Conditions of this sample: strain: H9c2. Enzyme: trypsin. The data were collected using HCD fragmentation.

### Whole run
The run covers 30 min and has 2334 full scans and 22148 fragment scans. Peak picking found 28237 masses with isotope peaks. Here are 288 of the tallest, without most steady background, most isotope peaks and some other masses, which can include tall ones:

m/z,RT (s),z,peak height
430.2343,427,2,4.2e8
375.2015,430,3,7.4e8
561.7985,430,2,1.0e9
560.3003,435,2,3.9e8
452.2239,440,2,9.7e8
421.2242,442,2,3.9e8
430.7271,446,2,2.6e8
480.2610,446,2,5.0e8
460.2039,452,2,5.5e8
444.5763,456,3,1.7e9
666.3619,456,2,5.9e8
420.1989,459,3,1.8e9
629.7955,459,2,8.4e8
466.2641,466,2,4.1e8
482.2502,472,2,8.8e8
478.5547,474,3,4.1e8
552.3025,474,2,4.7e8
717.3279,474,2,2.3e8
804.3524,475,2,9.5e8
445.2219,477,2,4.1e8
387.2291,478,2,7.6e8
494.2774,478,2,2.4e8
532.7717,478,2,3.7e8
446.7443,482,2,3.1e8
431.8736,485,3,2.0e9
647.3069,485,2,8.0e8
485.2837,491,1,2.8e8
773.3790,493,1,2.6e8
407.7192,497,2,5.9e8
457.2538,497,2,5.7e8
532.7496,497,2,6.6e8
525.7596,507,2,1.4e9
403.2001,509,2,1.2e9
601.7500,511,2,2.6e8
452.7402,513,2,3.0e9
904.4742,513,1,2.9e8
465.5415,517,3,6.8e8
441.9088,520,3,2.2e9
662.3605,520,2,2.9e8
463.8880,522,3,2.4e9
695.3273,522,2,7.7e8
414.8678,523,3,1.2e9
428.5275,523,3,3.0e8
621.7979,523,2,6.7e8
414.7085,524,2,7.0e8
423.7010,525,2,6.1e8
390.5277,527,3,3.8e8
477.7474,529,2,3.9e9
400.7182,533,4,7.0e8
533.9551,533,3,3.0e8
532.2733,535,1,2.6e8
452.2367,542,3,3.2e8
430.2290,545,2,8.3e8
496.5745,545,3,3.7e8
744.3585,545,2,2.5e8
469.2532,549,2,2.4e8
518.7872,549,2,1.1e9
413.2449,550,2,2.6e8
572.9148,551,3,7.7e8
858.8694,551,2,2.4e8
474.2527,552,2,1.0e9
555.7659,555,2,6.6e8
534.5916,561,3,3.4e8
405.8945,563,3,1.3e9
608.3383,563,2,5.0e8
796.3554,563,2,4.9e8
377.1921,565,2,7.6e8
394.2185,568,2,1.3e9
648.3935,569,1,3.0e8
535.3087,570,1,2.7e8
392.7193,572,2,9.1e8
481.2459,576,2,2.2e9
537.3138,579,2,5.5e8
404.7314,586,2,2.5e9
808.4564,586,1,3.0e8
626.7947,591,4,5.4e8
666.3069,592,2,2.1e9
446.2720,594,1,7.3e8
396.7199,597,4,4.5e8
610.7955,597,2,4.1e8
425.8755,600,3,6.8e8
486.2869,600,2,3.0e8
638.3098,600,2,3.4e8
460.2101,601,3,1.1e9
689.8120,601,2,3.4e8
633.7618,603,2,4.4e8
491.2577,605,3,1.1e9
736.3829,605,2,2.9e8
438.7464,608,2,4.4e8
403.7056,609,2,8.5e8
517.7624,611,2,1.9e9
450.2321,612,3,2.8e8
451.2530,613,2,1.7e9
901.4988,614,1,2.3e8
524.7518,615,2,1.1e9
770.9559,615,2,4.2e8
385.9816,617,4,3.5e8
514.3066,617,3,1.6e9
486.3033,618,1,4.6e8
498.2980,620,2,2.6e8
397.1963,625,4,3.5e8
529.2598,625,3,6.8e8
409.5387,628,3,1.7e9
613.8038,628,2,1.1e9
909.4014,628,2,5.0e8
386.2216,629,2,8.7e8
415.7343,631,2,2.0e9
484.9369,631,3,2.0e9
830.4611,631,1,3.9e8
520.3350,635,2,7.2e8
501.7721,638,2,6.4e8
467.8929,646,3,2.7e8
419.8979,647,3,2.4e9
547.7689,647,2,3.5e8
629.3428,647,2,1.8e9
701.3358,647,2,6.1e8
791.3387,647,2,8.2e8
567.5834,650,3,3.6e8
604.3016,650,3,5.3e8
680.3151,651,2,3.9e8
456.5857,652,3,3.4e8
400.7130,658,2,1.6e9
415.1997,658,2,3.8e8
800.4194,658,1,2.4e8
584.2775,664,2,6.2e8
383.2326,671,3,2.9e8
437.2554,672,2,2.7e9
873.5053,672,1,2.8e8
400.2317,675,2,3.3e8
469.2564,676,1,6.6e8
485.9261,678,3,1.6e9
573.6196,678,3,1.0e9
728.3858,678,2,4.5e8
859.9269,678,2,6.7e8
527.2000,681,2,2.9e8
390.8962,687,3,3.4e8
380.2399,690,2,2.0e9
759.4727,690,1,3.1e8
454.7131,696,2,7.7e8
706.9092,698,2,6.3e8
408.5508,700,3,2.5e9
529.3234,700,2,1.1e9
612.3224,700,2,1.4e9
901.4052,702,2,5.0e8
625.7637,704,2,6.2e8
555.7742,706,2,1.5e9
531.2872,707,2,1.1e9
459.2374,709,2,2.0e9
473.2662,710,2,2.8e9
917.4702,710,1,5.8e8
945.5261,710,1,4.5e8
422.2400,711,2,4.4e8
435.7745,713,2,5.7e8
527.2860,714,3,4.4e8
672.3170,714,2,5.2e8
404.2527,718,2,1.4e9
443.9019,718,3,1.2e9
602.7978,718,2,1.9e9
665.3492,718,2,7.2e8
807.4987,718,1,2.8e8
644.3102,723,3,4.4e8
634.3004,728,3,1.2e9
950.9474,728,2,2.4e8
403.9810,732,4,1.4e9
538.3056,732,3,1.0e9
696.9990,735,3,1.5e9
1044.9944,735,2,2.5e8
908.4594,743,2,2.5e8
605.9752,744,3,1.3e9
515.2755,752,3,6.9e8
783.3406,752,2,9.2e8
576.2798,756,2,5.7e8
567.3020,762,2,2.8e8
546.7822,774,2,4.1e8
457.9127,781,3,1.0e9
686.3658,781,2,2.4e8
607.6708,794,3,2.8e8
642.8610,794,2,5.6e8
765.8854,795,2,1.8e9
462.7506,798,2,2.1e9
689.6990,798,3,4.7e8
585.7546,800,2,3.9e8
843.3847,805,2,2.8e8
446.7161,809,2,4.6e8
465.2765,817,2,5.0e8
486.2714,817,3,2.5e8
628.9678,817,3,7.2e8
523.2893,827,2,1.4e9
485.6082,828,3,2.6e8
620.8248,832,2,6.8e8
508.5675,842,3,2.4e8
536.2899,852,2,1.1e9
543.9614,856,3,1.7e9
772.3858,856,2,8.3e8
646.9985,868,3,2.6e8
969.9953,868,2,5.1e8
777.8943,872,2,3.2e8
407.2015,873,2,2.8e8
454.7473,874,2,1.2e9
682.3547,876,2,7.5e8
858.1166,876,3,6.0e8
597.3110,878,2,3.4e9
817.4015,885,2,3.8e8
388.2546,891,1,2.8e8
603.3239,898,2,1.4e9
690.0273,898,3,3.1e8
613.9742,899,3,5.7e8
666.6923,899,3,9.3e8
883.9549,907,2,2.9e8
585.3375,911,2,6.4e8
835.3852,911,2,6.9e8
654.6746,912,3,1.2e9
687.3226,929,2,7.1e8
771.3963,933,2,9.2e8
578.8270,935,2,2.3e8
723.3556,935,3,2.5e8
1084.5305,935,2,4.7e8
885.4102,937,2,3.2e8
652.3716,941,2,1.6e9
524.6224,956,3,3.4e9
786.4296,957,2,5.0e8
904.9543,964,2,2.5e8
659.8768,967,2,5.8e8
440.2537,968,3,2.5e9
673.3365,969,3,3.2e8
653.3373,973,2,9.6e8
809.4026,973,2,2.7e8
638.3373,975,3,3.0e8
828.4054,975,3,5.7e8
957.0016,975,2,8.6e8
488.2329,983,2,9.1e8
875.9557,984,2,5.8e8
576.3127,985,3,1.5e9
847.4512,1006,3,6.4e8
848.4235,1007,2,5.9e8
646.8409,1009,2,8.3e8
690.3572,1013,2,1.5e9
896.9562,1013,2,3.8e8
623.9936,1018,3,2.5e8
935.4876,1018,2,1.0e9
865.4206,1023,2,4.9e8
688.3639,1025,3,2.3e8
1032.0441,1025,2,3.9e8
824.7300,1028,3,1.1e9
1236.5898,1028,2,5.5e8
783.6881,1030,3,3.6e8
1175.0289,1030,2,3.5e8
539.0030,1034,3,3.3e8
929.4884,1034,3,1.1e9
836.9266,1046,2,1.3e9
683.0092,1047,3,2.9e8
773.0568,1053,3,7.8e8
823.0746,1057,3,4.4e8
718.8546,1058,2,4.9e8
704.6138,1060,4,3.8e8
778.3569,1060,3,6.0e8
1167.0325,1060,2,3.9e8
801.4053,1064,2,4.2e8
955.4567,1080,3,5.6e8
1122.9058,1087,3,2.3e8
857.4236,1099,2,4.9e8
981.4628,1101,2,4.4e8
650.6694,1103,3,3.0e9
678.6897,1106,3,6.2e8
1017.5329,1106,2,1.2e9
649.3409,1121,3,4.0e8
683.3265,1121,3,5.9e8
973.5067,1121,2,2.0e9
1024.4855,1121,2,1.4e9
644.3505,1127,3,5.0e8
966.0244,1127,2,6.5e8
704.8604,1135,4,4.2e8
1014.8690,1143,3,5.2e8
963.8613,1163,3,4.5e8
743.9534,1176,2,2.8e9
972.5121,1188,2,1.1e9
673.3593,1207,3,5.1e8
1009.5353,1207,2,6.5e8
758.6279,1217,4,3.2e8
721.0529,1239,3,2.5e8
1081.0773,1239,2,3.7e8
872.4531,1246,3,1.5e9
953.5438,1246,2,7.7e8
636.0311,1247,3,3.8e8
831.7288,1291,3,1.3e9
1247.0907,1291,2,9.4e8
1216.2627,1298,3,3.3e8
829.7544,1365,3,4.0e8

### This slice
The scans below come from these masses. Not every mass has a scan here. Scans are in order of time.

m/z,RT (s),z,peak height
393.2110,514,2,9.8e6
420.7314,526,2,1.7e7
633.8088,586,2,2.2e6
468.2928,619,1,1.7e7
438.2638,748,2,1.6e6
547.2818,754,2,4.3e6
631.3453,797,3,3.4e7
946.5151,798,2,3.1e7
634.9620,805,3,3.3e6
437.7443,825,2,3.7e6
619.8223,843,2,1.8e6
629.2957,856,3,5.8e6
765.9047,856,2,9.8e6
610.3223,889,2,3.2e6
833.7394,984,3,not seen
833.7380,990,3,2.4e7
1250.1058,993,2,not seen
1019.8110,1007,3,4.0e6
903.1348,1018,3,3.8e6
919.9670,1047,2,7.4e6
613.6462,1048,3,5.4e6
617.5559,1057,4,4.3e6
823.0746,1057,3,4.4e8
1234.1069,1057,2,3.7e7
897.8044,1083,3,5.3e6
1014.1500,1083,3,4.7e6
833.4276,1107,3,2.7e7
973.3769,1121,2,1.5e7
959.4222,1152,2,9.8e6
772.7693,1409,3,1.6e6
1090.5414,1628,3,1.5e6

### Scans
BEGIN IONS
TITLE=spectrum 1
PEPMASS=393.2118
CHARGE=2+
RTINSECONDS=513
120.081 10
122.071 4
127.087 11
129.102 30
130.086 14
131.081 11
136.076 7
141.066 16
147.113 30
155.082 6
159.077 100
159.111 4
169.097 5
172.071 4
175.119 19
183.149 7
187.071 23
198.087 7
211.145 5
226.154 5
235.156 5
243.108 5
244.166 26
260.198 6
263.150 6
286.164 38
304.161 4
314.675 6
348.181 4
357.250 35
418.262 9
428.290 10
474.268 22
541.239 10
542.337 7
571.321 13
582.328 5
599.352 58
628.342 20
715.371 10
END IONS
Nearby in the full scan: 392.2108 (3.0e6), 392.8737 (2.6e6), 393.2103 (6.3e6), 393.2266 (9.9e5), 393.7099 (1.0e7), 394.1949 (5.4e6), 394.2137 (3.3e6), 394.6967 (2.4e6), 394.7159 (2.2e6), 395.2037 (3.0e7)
Ions assigned: a2 (159.077) | y6 (599.352) | y3 (357.250) | y1 (147.113) | y1-18 (129.102) | b2 (187.071) | y1-17 (130.086) | y4 (428.290) | int(PL-28) (183.149) | y2 (260.198) | y6-17 (582.328) | int(PL) (211.145) | int(AGN) (243.108) | int(AP) (169.097) | int(GN) (172.071)
Leading candidate: DAGNAPLK (confidence 0.99)
Likely interfering peptide: ASGPGLER (2+, m/z 393.71): y1 (175.119) | y2 (304.161) | y4 (474.268) | y5 (571.321) | y6 (628.342) | y7 (715.371)

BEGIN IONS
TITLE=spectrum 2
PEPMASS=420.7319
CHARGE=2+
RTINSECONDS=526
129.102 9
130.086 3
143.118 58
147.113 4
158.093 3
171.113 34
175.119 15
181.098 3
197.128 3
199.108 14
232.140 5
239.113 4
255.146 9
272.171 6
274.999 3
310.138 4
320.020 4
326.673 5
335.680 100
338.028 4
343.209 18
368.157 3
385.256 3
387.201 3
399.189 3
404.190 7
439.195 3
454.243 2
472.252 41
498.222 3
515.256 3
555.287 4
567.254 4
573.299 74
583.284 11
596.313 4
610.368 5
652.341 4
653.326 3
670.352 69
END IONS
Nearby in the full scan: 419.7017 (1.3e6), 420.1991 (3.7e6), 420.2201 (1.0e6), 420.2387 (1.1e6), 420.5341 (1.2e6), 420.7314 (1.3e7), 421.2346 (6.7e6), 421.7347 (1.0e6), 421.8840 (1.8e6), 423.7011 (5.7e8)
Ions assigned: y6(2+) (335.680) | y5 (573.299) | y6 (670.352) | a2 (143.118) | y4 (472.252) | b2 (171.113) | y3 (343.209) | y1 (175.119) | int(PT) (199.108) | y2-17 (255.146) | y2 (272.171) | y6-18(2+) (326.673) | y5-18 (555.287) | y6-18 (652.341) | int(PT-18) (181.098) | y1-17 (158.093) | y6-17 (653.326) | int(VP) (197.128) | int(PTEA) (399.189) | y4-18 (454.243)
Leading candidate: AVPTEAPR (confidence 0.99)

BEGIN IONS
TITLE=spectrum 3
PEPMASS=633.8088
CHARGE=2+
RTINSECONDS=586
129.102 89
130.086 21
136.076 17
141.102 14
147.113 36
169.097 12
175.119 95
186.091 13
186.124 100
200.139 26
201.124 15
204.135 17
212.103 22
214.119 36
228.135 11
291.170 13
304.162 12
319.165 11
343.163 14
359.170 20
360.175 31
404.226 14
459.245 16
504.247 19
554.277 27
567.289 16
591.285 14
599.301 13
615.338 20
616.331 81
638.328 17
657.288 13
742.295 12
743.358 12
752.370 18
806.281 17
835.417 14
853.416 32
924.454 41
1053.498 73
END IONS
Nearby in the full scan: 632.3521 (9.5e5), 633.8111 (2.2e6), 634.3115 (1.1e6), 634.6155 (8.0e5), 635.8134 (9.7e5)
Ions assigned: a2 (186.124) | y1 (175.119) | y9 (1053.498) | y8 (924.454) | b2 (214.119) | y7 (853.416) | y6 (752.370) | y5 (638.328) | immonium Y (136.076) | y4 (567.289) | b3 (343.163) | y3 (404.226)
Leading candidate: NVEATNAYTQR (confidence 0.99)

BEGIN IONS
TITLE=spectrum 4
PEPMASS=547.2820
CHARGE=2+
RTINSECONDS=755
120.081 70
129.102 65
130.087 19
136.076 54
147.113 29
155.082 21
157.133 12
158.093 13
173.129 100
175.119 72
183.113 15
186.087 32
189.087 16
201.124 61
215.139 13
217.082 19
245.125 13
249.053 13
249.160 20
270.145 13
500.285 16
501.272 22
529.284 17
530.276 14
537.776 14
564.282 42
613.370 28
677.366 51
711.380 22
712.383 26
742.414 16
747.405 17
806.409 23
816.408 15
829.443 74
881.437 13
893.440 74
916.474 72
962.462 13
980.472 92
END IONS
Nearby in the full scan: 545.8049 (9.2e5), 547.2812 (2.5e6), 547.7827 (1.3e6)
Ions assigned: a2 (173.129) | y8 (980.472) | y7-64 (829.443) | y7 (893.440) | y1 (175.119) | y8-64 (916.474) | b2 (201.124) | y5 (677.366) | y4 (564.282) | y5-64 (613.370) | y6 (806.409) | int(SE) (217.082) | y6-64 (742.414) | int(SE-28) (189.087) | y4-64 (500.285) | b2-18 (183.113) | b3-18 (270.145) | y1-17 (158.093) | y8-18 (962.462)
Leading candidate: ISSELEM(ox)LR (confidence 0.99)

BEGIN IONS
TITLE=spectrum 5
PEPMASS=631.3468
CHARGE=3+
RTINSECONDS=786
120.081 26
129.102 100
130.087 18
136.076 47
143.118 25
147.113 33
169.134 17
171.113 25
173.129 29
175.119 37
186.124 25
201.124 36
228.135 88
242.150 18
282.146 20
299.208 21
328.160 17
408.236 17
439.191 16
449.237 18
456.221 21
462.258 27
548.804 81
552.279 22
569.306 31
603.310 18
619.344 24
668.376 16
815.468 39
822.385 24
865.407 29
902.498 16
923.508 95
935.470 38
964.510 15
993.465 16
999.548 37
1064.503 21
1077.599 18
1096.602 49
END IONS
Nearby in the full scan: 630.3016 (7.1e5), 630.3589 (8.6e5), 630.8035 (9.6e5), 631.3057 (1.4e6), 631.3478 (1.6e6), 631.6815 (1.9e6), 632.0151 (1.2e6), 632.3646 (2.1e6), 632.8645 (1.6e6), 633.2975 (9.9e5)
Ions assigned: y1-18 (129.102) | y11(2+) (548.804) | y11 (1096.602) | y8 (815.468) | y10 (999.548) | y1 (147.113) | b5 (569.306) | y6 (619.344) | b5-17 (552.279) | b4 (456.221) | int(PPS) (282.146) | y1-17 (130.087) | y4 (449.237) | y8(2+) (408.236) | b3 (328.160) | b4-17 (439.191) | b6 (668.376) | y9 (902.498)
Leading candidate: QAQQIVQPPSPVAVSQSK (confidence 0.99)

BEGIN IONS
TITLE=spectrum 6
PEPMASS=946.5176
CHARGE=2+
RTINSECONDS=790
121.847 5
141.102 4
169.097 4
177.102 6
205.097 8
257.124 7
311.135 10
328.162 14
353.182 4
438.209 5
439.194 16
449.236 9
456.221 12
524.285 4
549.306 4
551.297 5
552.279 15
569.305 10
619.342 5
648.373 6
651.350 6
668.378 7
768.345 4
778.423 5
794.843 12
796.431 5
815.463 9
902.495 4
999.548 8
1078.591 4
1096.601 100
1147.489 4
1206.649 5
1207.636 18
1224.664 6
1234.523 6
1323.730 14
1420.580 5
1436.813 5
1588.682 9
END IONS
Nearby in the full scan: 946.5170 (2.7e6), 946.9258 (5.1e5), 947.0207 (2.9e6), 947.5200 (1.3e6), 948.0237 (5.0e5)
The same neutral mass as scan 5, in a different charge state and at about the same time. Shared peaks include that scan's b5, b6, y4, y6, y8, y9, y10 and y11.
Ions assigned: y11 (1096.601) | y12-17 (1207.636) | b4-17 (439.194) | b5-17 (552.279) | b3 (328.162) | y13 (1323.730) | b4 (456.221) | b5 (569.305) | b3-17 (311.135) | y8 (815.463) | y4 (449.236) | y10 (999.548) | int(QQ) (257.124) | b6 (668.378) | y12 (1224.664) | b6-17 (651.350) | y12-18 (1206.649) | b7-18 (778.423) | y6 (619.342) | b4-18 (438.209) | y14 (1436.813) | b5-18 (551.297) | b7 (796.431) | y9 (902.495) | y11-18 (1078.591) | int(PPSPVA) (549.306)
Leading candidate: QAQQIVQPPSPVAVSQSK (confidence 0.99)

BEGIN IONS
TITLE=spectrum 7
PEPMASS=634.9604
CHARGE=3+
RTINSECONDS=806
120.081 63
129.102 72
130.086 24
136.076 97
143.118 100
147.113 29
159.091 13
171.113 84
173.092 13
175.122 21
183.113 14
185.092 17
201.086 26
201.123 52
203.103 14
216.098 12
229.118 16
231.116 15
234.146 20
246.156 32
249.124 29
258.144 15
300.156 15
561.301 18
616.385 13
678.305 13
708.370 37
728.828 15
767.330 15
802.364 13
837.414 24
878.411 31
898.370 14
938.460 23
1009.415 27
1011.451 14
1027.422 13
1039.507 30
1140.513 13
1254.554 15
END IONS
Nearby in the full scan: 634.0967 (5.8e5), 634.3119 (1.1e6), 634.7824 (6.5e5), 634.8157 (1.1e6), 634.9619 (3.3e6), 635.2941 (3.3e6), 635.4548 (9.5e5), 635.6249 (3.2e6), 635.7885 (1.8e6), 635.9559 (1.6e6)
Ions assigned: a2 (143.118) | b2 (171.113) | y1-18 (129.102) | immonium F (120.081) | y7 (878.411) | y1 (147.113) | y1-17 (130.086) | y2 (234.146) | b3 (300.156)
Leading candidate: VAEFTTDLM(ox)EEEEKSK with an M+1 precursor (confidence 0.80) / another sequence or form (confidence 0.20)

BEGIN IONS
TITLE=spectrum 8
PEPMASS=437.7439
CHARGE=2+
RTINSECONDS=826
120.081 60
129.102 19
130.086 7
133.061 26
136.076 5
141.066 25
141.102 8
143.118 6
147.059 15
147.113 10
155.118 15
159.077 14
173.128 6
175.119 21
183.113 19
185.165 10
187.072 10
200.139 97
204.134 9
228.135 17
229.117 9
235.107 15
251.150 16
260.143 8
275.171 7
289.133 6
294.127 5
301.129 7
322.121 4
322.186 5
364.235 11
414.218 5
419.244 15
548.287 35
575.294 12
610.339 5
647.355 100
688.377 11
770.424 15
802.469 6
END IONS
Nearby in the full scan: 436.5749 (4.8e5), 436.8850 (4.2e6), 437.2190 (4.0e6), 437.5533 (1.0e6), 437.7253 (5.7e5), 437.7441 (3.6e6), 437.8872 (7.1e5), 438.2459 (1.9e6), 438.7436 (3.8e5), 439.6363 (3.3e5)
Ions assigned: y5 (647.355) | a2 (200.139) | y4 (548.287) | y1 (175.119) | b2 (228.135) | y3 (419.244) | int(VE) (229.117) | y2-17 (289.133)
Leading candidate: NIVELMR (confidence 0.95)

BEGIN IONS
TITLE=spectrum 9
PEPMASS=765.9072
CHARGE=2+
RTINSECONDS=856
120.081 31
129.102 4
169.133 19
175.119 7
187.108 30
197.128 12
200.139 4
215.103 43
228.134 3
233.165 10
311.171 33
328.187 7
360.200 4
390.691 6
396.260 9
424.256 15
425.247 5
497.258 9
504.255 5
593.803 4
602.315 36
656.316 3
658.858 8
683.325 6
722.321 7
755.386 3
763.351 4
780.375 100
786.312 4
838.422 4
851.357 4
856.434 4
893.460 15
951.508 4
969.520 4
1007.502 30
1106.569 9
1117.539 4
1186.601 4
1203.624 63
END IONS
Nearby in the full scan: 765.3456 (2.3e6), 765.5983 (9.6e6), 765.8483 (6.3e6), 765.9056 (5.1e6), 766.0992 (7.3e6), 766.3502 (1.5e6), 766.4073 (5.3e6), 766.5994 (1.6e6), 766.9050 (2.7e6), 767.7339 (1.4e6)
Ions assigned: y7 (780.375) | y11 (1203.624) | b2 (215.103) | y11(2+) (602.315) | int(PVN) (311.171) | a2 (187.108) | y9 (1007.502) | int(PV-28) (169.133) | int(LPVN) (424.256) | y8 (893.460) | int(PV) (197.128) | y10 (1106.569) | y4 (497.258) | y12(2+) (658.858) | y1 (175.119) | b3 (328.187) | y7(2+) (390.691) | y6 (683.325) | y9(2+) (504.255) | y11-17(2+) (593.803) | y11-17 (1186.601) | int(NL-28) (200.139) | y3 (360.200) | y7-17 (763.351) | int(NL) (228.134)
Leading candidate: DVLPVNLPGEHGQR (confidence 0.50) / DVIPVNLPGEHGQR (confidence 0.50)
I/L variants: identical fragment masses.

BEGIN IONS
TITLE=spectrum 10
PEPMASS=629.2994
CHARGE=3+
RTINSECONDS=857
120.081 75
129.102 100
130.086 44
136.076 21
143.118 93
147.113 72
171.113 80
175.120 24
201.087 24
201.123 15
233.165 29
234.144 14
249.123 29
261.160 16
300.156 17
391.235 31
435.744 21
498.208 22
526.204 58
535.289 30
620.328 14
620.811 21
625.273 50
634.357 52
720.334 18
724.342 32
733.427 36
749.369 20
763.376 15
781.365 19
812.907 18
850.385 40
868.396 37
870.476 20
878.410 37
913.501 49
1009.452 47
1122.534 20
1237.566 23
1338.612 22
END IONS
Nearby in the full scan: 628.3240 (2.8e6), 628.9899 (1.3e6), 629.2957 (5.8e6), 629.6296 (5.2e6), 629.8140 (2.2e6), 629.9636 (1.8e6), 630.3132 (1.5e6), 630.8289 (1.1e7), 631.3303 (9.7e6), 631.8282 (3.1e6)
Ions assigned: y1-18 (129.102) | a2 (143.118) | b2 (171.113) | immonium F (120.081) | y1 (147.113) | y8 (1009.452) | y1-17 (130.086) | y7 (878.410) | int(FT) (249.123) | int(AE) (201.087) | y10 (1237.566) | y11 (1338.612) | y9 (1122.534) | y6 (749.369) | y12(2+) (720.334) | b3 (300.156) | y2 (234.144) | y5 (620.328)
Leading candidate: VAEFTTDLMEEEEKSK (confidence 0.99)

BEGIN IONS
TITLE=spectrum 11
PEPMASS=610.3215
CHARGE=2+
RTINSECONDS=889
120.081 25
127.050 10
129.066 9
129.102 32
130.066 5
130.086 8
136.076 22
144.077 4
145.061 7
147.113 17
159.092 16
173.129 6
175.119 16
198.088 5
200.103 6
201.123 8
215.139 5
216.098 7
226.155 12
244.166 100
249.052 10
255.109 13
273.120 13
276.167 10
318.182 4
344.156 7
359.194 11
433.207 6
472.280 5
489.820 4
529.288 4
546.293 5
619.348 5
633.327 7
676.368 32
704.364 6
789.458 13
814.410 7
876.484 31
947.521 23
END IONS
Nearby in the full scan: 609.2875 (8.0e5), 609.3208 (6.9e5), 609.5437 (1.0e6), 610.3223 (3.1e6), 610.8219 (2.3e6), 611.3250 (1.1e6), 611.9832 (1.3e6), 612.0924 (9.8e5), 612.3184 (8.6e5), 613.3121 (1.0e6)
Ions assigned: y2 (244.166) | y1-18 (129.102) | y6 (676.368) | y8 (876.484) | immonium F (120.081) | y9 (947.521) | y1 (147.113) | b3 (273.120) | b3-18 (255.109) | y7 (789.458) | y2-18 (226.155) | y3 (359.194) | b2-18 (127.050) | y1-17 (130.086) | int(SL) (201.123) | b2 (145.061) | b4 (344.156) | int(SQ) (216.098) | int(GFLD) (433.207) | int(QA) (200.103) | int(SL-28) (173.129) | y5 (619.348) | y4 (472.280) | int(SQ-18) (198.088) | int(LGF) (318.182) | y10-18(2+) (529.288)
Leading candidate: GSQASLGFLDPK (confidence 0.99)

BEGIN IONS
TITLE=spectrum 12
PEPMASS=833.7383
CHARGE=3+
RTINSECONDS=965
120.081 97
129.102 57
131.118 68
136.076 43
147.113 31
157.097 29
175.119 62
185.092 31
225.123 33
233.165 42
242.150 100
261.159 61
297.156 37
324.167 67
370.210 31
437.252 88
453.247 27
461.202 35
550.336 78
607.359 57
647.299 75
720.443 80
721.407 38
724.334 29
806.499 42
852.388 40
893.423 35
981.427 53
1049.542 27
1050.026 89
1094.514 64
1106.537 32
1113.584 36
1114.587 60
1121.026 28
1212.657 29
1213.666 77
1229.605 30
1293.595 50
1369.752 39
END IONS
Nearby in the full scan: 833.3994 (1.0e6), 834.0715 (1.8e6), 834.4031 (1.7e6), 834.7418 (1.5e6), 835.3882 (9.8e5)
Ions assigned: b2 (242.150) | immonium F (120.081) | y8 (1094.514) | y1 (175.119) | y7 (981.427) | immonium Y (136.076) | y6 (852.388) | b2-17 (225.123) | b3 (370.210) | y5 (724.334) | y17-17(2+) (1121.026)
Leading candidate: LQQLFNH(ox)TM(ox)FILEQEEYQR (confidence 0.35) / another sequence or form (confidence 0.65)

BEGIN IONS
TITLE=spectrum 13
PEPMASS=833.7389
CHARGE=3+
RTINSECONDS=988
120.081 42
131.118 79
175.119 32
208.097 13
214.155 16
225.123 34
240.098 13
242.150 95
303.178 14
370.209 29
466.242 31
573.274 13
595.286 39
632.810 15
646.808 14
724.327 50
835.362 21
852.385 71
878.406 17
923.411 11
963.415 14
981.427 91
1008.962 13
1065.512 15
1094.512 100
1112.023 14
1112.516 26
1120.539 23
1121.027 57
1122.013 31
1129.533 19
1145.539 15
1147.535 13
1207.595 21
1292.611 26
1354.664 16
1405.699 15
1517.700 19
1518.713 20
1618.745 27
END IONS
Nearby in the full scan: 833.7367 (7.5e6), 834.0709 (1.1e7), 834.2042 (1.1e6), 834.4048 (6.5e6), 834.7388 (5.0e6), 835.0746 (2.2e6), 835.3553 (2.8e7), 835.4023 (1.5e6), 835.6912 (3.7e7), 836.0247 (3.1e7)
Ions assigned: y8 (1094.512) | b2 (242.150) | y7 (981.427) | y6 (852.385) | y17-17(2+) (1121.027) | y5 (724.327) | immonium F (120.081) | y4 (595.286) | b2-17 (225.123) | y1 (175.119) | y3 (466.242) | b3 (370.209) | y12 (1618.745) | b10 (1292.611) | y6-17 (835.362) | y9 (1207.595) | y11 M+1 (1518.713) | y11 (1517.700) | y17(2+) (1129.533) | y13(2+) (878.406) | y10 (1354.664) | a2 (214.155) | b11 (1405.699) | b9 (1145.539) | y16(2+) (1065.512) | y7-18 (963.415) | b10(2+) (646.808) | y2 (303.178) | y15(2+) (1008.962) | b9(2+) (573.274)
Leading candidate: LQQLFNHTM(diox)FILEQEEYQR (confidence 0.90)

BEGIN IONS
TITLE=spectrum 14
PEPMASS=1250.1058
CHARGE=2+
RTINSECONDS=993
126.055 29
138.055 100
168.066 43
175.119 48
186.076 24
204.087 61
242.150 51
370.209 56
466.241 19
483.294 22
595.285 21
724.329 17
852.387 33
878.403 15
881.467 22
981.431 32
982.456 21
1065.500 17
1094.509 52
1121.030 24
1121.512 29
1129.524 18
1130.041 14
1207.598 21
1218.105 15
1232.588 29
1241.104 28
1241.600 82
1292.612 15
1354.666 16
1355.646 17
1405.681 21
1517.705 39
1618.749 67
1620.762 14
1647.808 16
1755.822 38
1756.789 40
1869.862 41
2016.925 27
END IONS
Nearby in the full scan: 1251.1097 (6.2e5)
Same neutral mass as scan 13, at another charge and at about the same time. The peaks in common include scan 13's y8, y9, y10, y11, y12, y13(2+), y16(2+) and y17(2+).
Ions assigned: p-17(2+) (1241.600) | y12 (1618.749) | b3 (370.209) | y8 (1094.509) | b2 (242.150) | y1 (175.119) | y14 (1869.862) | y11 (1517.705) | y13 (1755.822) | y6 (852.387) | y7 (981.431) | p-18(2+) (1241.104) | y15 (2016.925) | y17-17(2+) (1121.030) | b7 (881.467) | b4 (483.294) | y4 (595.285) | y9 (1207.598) | b11 (1405.681) | y3 (466.241) | y17(2+) (1129.524) | y5 (724.329) | y16(2+) (1065.500) | y10 (1354.666) | b13 (1647.808) | y13(2+) (878.403) | b10 (1292.612)
Leading candidate: LQQLFNHTM(diox)FILEQEEYQR (confidence 0.90)

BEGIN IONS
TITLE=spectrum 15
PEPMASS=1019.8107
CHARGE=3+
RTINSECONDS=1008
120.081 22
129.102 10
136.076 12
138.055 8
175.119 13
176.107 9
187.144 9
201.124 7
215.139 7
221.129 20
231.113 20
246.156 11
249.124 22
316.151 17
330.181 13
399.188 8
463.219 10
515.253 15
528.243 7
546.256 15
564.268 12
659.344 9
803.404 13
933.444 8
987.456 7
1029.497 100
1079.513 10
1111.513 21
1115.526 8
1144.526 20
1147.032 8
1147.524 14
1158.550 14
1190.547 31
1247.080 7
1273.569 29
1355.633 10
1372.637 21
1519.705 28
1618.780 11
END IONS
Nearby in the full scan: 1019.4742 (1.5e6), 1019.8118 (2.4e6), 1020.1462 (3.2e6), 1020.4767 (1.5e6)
Ions assigned: y9 (1029.497) | y22(2+) (1190.547) | y11 (1273.569) | y13 (1519.705) | immonium F (120.081) | b2 (249.124) | y12 (1372.637) | y20(2+) (1111.513) | y10 (1144.526) | b2-18 (231.113) | a2 (221.129) | int(TVD) (316.151) | y9(2+) (515.253) | b5-18 (546.256) | y22-64(2+) (1158.550) | y21(2+) M+1 (1147.524) | b3-18 (330.181) | y1 (175.119) | y7 (803.404) | b5 (564.268) | y2 (246.156) | y14 (1618.780) | b4 (463.219) | y20-64(2+) (1079.513) | b6-18 (659.344) | int(TI-28) (187.144) | y21(2+) (1147.032) | int(TI) (215.139) | y23(2+) (1247.080) | int(TV) (201.124)
Leading candidate: FTVDTISAGQGDVM(ox)VFVEDPEGNKEEAR with an M+1 precursor (confidence 0.99)

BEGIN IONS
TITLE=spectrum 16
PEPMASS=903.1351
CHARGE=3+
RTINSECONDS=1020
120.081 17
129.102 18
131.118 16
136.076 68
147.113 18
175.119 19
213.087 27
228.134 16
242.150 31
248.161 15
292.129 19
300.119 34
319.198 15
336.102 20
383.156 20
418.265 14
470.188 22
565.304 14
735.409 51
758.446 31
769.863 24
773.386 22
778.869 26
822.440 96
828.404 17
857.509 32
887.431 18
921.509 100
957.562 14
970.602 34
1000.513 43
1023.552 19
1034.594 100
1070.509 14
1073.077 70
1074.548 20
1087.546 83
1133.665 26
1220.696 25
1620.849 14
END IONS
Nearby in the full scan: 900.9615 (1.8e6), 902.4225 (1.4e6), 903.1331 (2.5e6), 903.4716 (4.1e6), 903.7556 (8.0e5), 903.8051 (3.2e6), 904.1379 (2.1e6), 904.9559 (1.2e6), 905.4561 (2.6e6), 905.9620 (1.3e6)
Ions assigned: y9 (921.509) | y10 (1034.594) | y8 (822.440) | b10 (1087.546) | y7 (735.409) | b9 (1000.513) | int(SPD) (300.119) | y9-64 (857.509) | y8-64 (758.446) | int(PD) (213.087) | y11 (1133.665) | b15-18(2+) (778.869) | y12 (1220.696) | b7 (773.386) | b10-64 (1023.552) | y1-18 (129.102) | b8 (887.431) | y1 (147.113) | b16-18(2+) (828.404) | a3 (228.134) | y2 (248.161) | y3 (319.198) | y16 (1620.849) | y4 (418.265) | y5 (565.304)
Leading candidate: TGPM(ox)KEINLSPDSTSVIVSGLM(ox)VATK (confidence 0.99)

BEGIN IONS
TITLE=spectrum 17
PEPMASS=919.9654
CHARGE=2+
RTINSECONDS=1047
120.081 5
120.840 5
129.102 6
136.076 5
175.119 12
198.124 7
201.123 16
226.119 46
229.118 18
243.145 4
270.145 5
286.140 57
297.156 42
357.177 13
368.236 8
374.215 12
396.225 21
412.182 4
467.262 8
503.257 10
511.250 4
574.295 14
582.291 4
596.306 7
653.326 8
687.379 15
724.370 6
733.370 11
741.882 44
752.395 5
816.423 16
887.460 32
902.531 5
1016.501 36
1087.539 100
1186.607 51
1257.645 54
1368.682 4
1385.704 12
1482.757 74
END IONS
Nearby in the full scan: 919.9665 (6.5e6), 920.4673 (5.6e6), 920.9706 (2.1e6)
Ions assigned: y10 (1087.539) | y14 (1482.757) | b3 (286.140) | y12 (1257.645) | y11 (1186.607) | int(PQ) (226.119) | y14(2+) (741.882) | int(APQ) (297.156) | y9 (1016.501) | y8 (887.460) | int(PQAV) (396.225) | b2 (229.118) | y7 (816.423) | a2 (201.123) | y6 (687.379) | y5 (574.295) | b4 (357.177) | y1 (175.119) | y3 (374.215) | y13 (1385.704) | y14-17(2+) (733.370) | y4 (503.257) | b7 (653.326) | int(PQAVA) (467.262) | int(PQ-28) (198.124) | int(PQAVAE) (596.306) | b8 (752.395) | b6 (582.291) | y13-17 (1368.682)
Leading candidate: DLGAPQAVAEAELAEAQR (confidence 0.99)

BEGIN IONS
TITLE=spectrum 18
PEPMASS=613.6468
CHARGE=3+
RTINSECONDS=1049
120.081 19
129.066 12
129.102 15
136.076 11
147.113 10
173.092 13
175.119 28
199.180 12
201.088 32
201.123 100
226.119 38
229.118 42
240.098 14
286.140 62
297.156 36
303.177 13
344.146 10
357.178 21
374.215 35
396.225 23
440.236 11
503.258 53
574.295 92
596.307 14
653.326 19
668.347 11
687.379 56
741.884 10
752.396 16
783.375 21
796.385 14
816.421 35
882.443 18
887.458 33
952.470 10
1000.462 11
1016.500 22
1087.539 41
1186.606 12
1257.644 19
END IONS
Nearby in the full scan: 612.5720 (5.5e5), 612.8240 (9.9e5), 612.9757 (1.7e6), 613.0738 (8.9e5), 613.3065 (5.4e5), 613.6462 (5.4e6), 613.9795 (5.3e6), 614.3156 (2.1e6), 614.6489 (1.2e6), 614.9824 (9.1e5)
The same neutral mass as scan 17, in a different charge state and at about the same time. Shared peaks include that scan's y6, y7, y8, y9, y10, y11, y12 and y14(2+).
Ions assigned: a2 (201.123) | y5 (574.295) | b3 (286.140) | y6 (687.379) | y4 (503.258) | b2 (229.118) | y10 (1087.539) | int(PQ) (226.119) | int(APQ) (297.156) | y7 (816.421) | y3 (374.215) | y8 (887.458) | int(AE) (201.088) | y1 (175.119) | int(PQAV) (396.225) | y9 (1016.500) | b4 (357.178) | y12 (1257.644) | b7 (653.326) | b8 (752.396) | int(PQAVAE) (596.307) | y2 (303.177) | int(AE-28) (173.092) | int(GA) (129.066) | y11 (1186.606) | b10 (952.470) | y14(2+) (741.884)
Leading candidate: DLGAPQAVAEAELAEAQR (confidence 0.99)

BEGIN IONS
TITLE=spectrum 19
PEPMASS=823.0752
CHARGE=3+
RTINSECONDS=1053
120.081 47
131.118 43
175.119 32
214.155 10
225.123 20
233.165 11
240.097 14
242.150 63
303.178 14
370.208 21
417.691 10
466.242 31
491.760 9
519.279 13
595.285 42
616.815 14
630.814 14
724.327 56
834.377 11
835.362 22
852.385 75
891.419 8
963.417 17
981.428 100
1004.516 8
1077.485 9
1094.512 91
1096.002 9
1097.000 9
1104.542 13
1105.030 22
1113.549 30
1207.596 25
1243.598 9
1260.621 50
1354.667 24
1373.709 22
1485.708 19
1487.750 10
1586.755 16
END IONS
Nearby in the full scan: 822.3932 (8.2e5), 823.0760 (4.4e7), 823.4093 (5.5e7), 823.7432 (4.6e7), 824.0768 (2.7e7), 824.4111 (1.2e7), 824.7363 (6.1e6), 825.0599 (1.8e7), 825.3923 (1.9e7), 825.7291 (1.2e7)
Relative to scan 13, this peptide measures about 31.99 Da lighter. The peaks in common include scan 13's y3, y4, y5, y6, y7, y8, y9 and y10. Shifted by that mass, divided by the ion's charge: that scan's b9 to 1113.549, b10 to 1260.621, b10(2+) to 630.814, b11 to 1373.709, y11 to 1485.708.
Ions assigned: y7 (981.428) | y8 (1094.512) | y6 (852.385) | b2 (242.150) | y5 (724.327) | b10 (1260.621) | immonium F (120.081) | y4 (595.285) | y1 (175.119) | y3 (466.242) | b9 (1113.549) | y9 (1207.596) | y10 (1354.667) | y17-17(2+) (1105.030) | b11 (1373.709) | y6-17 (835.362) | b3 (370.208) | b2-17 (225.123) | y11 (1485.708) | y7-18 (963.417) | y12 (1586.755) | b10(2+) (630.814) | y2 (303.178) | y17-18(2+) (1104.542) | y6-18 (834.377) | y6-18(2+) (417.691) | a2 (214.155) | b8(2+) (491.760) | y8-17 (1077.485) | b10-17 (1243.598)
Leading candidate: LQQLFNHTMFILEQEEYQR (confidence 0.99)

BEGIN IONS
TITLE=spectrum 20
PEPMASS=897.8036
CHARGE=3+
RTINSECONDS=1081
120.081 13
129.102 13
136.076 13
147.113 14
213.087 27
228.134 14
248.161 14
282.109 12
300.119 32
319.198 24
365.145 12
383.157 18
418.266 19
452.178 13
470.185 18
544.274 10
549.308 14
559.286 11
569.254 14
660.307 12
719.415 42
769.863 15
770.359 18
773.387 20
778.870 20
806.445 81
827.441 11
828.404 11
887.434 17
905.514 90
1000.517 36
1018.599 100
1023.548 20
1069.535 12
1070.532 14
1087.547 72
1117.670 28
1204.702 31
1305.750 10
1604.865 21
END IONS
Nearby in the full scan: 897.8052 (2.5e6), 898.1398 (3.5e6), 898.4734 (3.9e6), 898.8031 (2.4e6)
Relative to scan 16, the neutral mass is about 15.99 Da lighter. Shared peaks include that scan's b7, b8, b9, b10, y1, y2, y3 and y4. Moved by the same mass: that scan's y5 to 549.308, y7 to 719.415, y8 to 806.445, y9 to 905.514, y10 to 1018.599.
Ions assigned: y10 (1018.599) | y9 (905.514) | y8 (806.445) | b10 (1087.547) | y7 (719.415) | b9 (1000.517) | int(SPD) (300.119) | y12 (1204.702) | y11 (1117.670) | int(PD) (213.087) | y3 (319.198) | y16 (1604.865) | b10-64 (1023.548) | b7 (773.387) | b15-18(2+) (778.870) | y4 (418.266) | b8 (887.434) | y2 (248.161) | b10-17 (1070.532) | y1 (147.113) | y5 (549.308) | a3 (228.134) | y1-18 (129.102) | b6 (660.307) | int(SPD-18) (282.109) | b10-18 (1069.535) | b16-18(2+) (828.404) | b10(2+) (544.274) | y13 (1305.750)
Leading candidate: TGPM(ox)KEINLSPDSTSVIVSGLMVATK (confidence 0.99)

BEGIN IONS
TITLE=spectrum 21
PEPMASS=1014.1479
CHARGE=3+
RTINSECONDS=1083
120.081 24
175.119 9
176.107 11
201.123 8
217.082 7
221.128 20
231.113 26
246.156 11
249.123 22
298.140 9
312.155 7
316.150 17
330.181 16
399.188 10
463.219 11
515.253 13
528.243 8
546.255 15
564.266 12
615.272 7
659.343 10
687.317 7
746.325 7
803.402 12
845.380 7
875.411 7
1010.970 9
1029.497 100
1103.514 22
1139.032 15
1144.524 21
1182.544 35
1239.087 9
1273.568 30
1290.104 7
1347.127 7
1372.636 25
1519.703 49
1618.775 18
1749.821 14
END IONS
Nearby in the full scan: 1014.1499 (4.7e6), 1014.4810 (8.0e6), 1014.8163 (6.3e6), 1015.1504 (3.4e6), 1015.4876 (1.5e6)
Ions assigned: y9 (1029.497) | y13 (1519.703) | y22(2+) (1182.544) | y11 (1273.568) | b2-18 (231.113) | y12 (1372.636) | immonium F (120.081) | b2 (249.123) | y20(2+) (1103.514) | y10 (1144.524) | a2 (221.128) | y14 (1618.775) | int(TVD) (316.150) | b3-18 (330.181) | b5-18 (546.255) | y21(2+) (1139.032) | y15 (1749.821) | y9(2+) (515.253) | b5 (564.266) | y7 (803.402) | b4 (463.219) | y2 (246.156) | b6-18 (659.343) | y18(2+) (1010.970) | y23(2+) (1239.087) | y1 (175.119) | int(TVD-18) (298.140) | int(TV) (201.123) | y25(2+) (1347.127) | int(DT) (217.082) | y15(2+) (875.411)
Leading candidate: FTVDTISAGQGDVMVFVEDPEGNKEEAR (confidence 0.99)

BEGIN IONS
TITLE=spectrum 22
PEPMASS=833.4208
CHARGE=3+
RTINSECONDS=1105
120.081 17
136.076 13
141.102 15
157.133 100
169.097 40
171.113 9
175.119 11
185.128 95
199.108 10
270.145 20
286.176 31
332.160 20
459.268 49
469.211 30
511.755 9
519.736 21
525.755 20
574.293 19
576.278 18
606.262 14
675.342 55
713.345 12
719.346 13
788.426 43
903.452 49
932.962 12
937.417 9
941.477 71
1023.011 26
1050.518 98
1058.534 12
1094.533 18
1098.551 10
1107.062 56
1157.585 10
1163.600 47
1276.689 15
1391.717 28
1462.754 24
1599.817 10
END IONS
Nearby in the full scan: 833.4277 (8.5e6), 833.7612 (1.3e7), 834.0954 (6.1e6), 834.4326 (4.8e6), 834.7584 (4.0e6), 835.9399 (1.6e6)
Ions assigned: a2 (157.133) | y9 (1050.518) | b2 (185.128) | y17(2+) (941.477) | y20(2+) (1107.062) | y6 (675.342) | y4 (459.268) | y8 (903.452) | y10 (1163.600) | y7 (788.426) | int(PA) (169.097) | b3 (286.176) | y12 (1391.717) | y18(2+) (1023.011) | y13 (1462.754) | int(TPA) (270.145) | int(PAY) (332.160) | y5 (574.293) | immonium F (120.081) | y11 (1276.689) | int(PA-28) (141.102) | int(PANHAD) (606.262) | immonium Y (136.076) | y17-17(2+) (932.962) | y19(2+) (1058.534) | y1 (175.119) | y14 (1599.817) | y21(2+) (1157.585) | int(TP) (199.108) | int(TP-28) (171.113)
Leading candidate: AITPAYPANHADIIFDITDGNLR (confidence 0.90)

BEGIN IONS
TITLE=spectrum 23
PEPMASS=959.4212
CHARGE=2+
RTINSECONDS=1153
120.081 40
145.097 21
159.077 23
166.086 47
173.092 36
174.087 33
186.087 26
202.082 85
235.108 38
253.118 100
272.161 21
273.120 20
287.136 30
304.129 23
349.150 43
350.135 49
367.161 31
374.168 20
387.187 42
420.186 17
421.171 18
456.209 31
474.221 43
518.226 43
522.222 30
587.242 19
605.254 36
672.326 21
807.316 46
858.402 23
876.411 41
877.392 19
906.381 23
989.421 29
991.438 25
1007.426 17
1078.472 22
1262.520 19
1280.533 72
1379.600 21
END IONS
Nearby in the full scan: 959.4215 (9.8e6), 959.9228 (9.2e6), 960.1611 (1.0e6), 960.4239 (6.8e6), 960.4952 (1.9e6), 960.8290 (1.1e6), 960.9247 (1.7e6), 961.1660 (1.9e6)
Ions assigned: y2 (253.118) | int(NS) (202.082) | b13 (1280.533) | y3-17 (350.135) | y1 (166.086) | y3-18 (349.150) | b5 (474.221) | int(PTGFD) (518.226) | b4 (387.187) | b9 (876.411) | immonium F (120.081) | y2-18 (235.108) | int(PTGFDS) (605.254) | int(TA) (173.092) | int(NS-28) (174.087) | y3 (367.161) | b5-18 (456.209) | int(TAN) (287.136) | y5-17 (522.222) | int(AN) (186.087) | b10 (991.438) | b2 (159.077) | b9-18 (858.402) | b11 (1078.472) | b3 (272.161) | b7 (672.326) | b14 (1379.600) | int(TA-28) (145.097) | int(ANS) (273.120) | int(TANS) (374.168) | b13-18 (1262.520) | y4-17 (421.171) | y4-18 (420.186)
Leading candidate: TGLDSPTGFDSSDVTANSF (confidence 0.99)

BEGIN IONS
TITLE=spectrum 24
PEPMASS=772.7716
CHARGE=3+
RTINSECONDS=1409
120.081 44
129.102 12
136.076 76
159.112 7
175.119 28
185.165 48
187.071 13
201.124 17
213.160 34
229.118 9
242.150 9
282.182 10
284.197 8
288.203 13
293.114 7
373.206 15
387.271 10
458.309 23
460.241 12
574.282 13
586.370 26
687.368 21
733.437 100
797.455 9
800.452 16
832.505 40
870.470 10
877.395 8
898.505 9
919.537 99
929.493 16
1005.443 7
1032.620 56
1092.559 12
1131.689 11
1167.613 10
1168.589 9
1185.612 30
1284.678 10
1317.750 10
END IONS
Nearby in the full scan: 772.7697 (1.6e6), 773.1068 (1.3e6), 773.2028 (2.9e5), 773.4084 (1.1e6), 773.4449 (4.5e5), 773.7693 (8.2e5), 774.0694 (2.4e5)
Ions assigned: y6 (733.437) | y8 (919.537) | y9 (1032.620) | a2 (185.165) | immonium F (120.081) | y7 (832.505) | b2 (213.160) | b12 (1185.612) | y1 (175.119) | y5 (586.370) | y4 (458.309) | int(LS) (201.124) | y2 (288.203) | int(GE) (187.071) | y10 (1131.689) | y3 (387.271) | y12 (1317.750) | b13 (1284.678) | int(EV) (229.118) | b9 (898.505) | b8 (797.455) | b12-17 (1168.589) | int(IAG) (242.150) | b3 (284.197)
Leading candidate: VIAGTINQTTGEVLSVFQAVLR (confidence 0.99)

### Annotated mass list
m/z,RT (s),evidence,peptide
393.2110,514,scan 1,DAGNAPLK
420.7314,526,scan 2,AVPTEAPR
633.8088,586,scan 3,NVEATNAYTQR
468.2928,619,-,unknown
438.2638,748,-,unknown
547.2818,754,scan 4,ISSELEM(ox)LR
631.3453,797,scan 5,QAQQIVQPPSPVAVSQSK
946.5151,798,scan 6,QAQQIVQPPSPVAVSQSK
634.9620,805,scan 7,VAEFTTDLM(ox)EEEEKSK with an M+1 precursor (uncertain)
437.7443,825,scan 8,NIVELMR
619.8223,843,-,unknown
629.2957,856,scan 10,VAEFTTDLMEEEEKSK
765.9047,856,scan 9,DVLPVNLPGEHGQR (I or L uncertain)
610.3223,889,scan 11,GSQASLGFLDPK
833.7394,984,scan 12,LQQLFNH(ox)TM(ox)FILEQEEYQR (only a guess)
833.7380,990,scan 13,LQQLFNHTM(diox)FILEQEEYQR
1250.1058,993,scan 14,LQQLFNHTM(diox)FILEQEEYQR
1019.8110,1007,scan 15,FTVDTISAGQGDVM(ox)VFVEDPEGNKEEAR with an M+1 precursor
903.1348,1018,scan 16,TGPM(ox)KEINLSPDSTSVIVSGLM(ox)VATK
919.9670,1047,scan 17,DLGAPQAVAEAELAEAQR
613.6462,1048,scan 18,DLGAPQAVAEAELAEAQR
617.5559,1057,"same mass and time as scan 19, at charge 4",LQQLFNHTMFILEQEEYQR
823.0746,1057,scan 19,LQQLFNHTMFILEQEEYQR
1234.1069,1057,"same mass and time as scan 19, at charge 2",LQQLFNHTMFILEQEEYQR
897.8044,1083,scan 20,TGPM(ox)KEINLSPDSTSVIVSGLMVATK
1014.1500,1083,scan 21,FTVDTISAGQGDVMVFVEDPEGNKEEAR
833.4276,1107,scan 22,AITPAYPANHADIIFDITDGNLR
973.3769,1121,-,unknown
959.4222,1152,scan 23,TGLDSPTGFDSSDVTANSF
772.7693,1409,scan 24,VIAGTINQTTGEVLSVFQAVLR
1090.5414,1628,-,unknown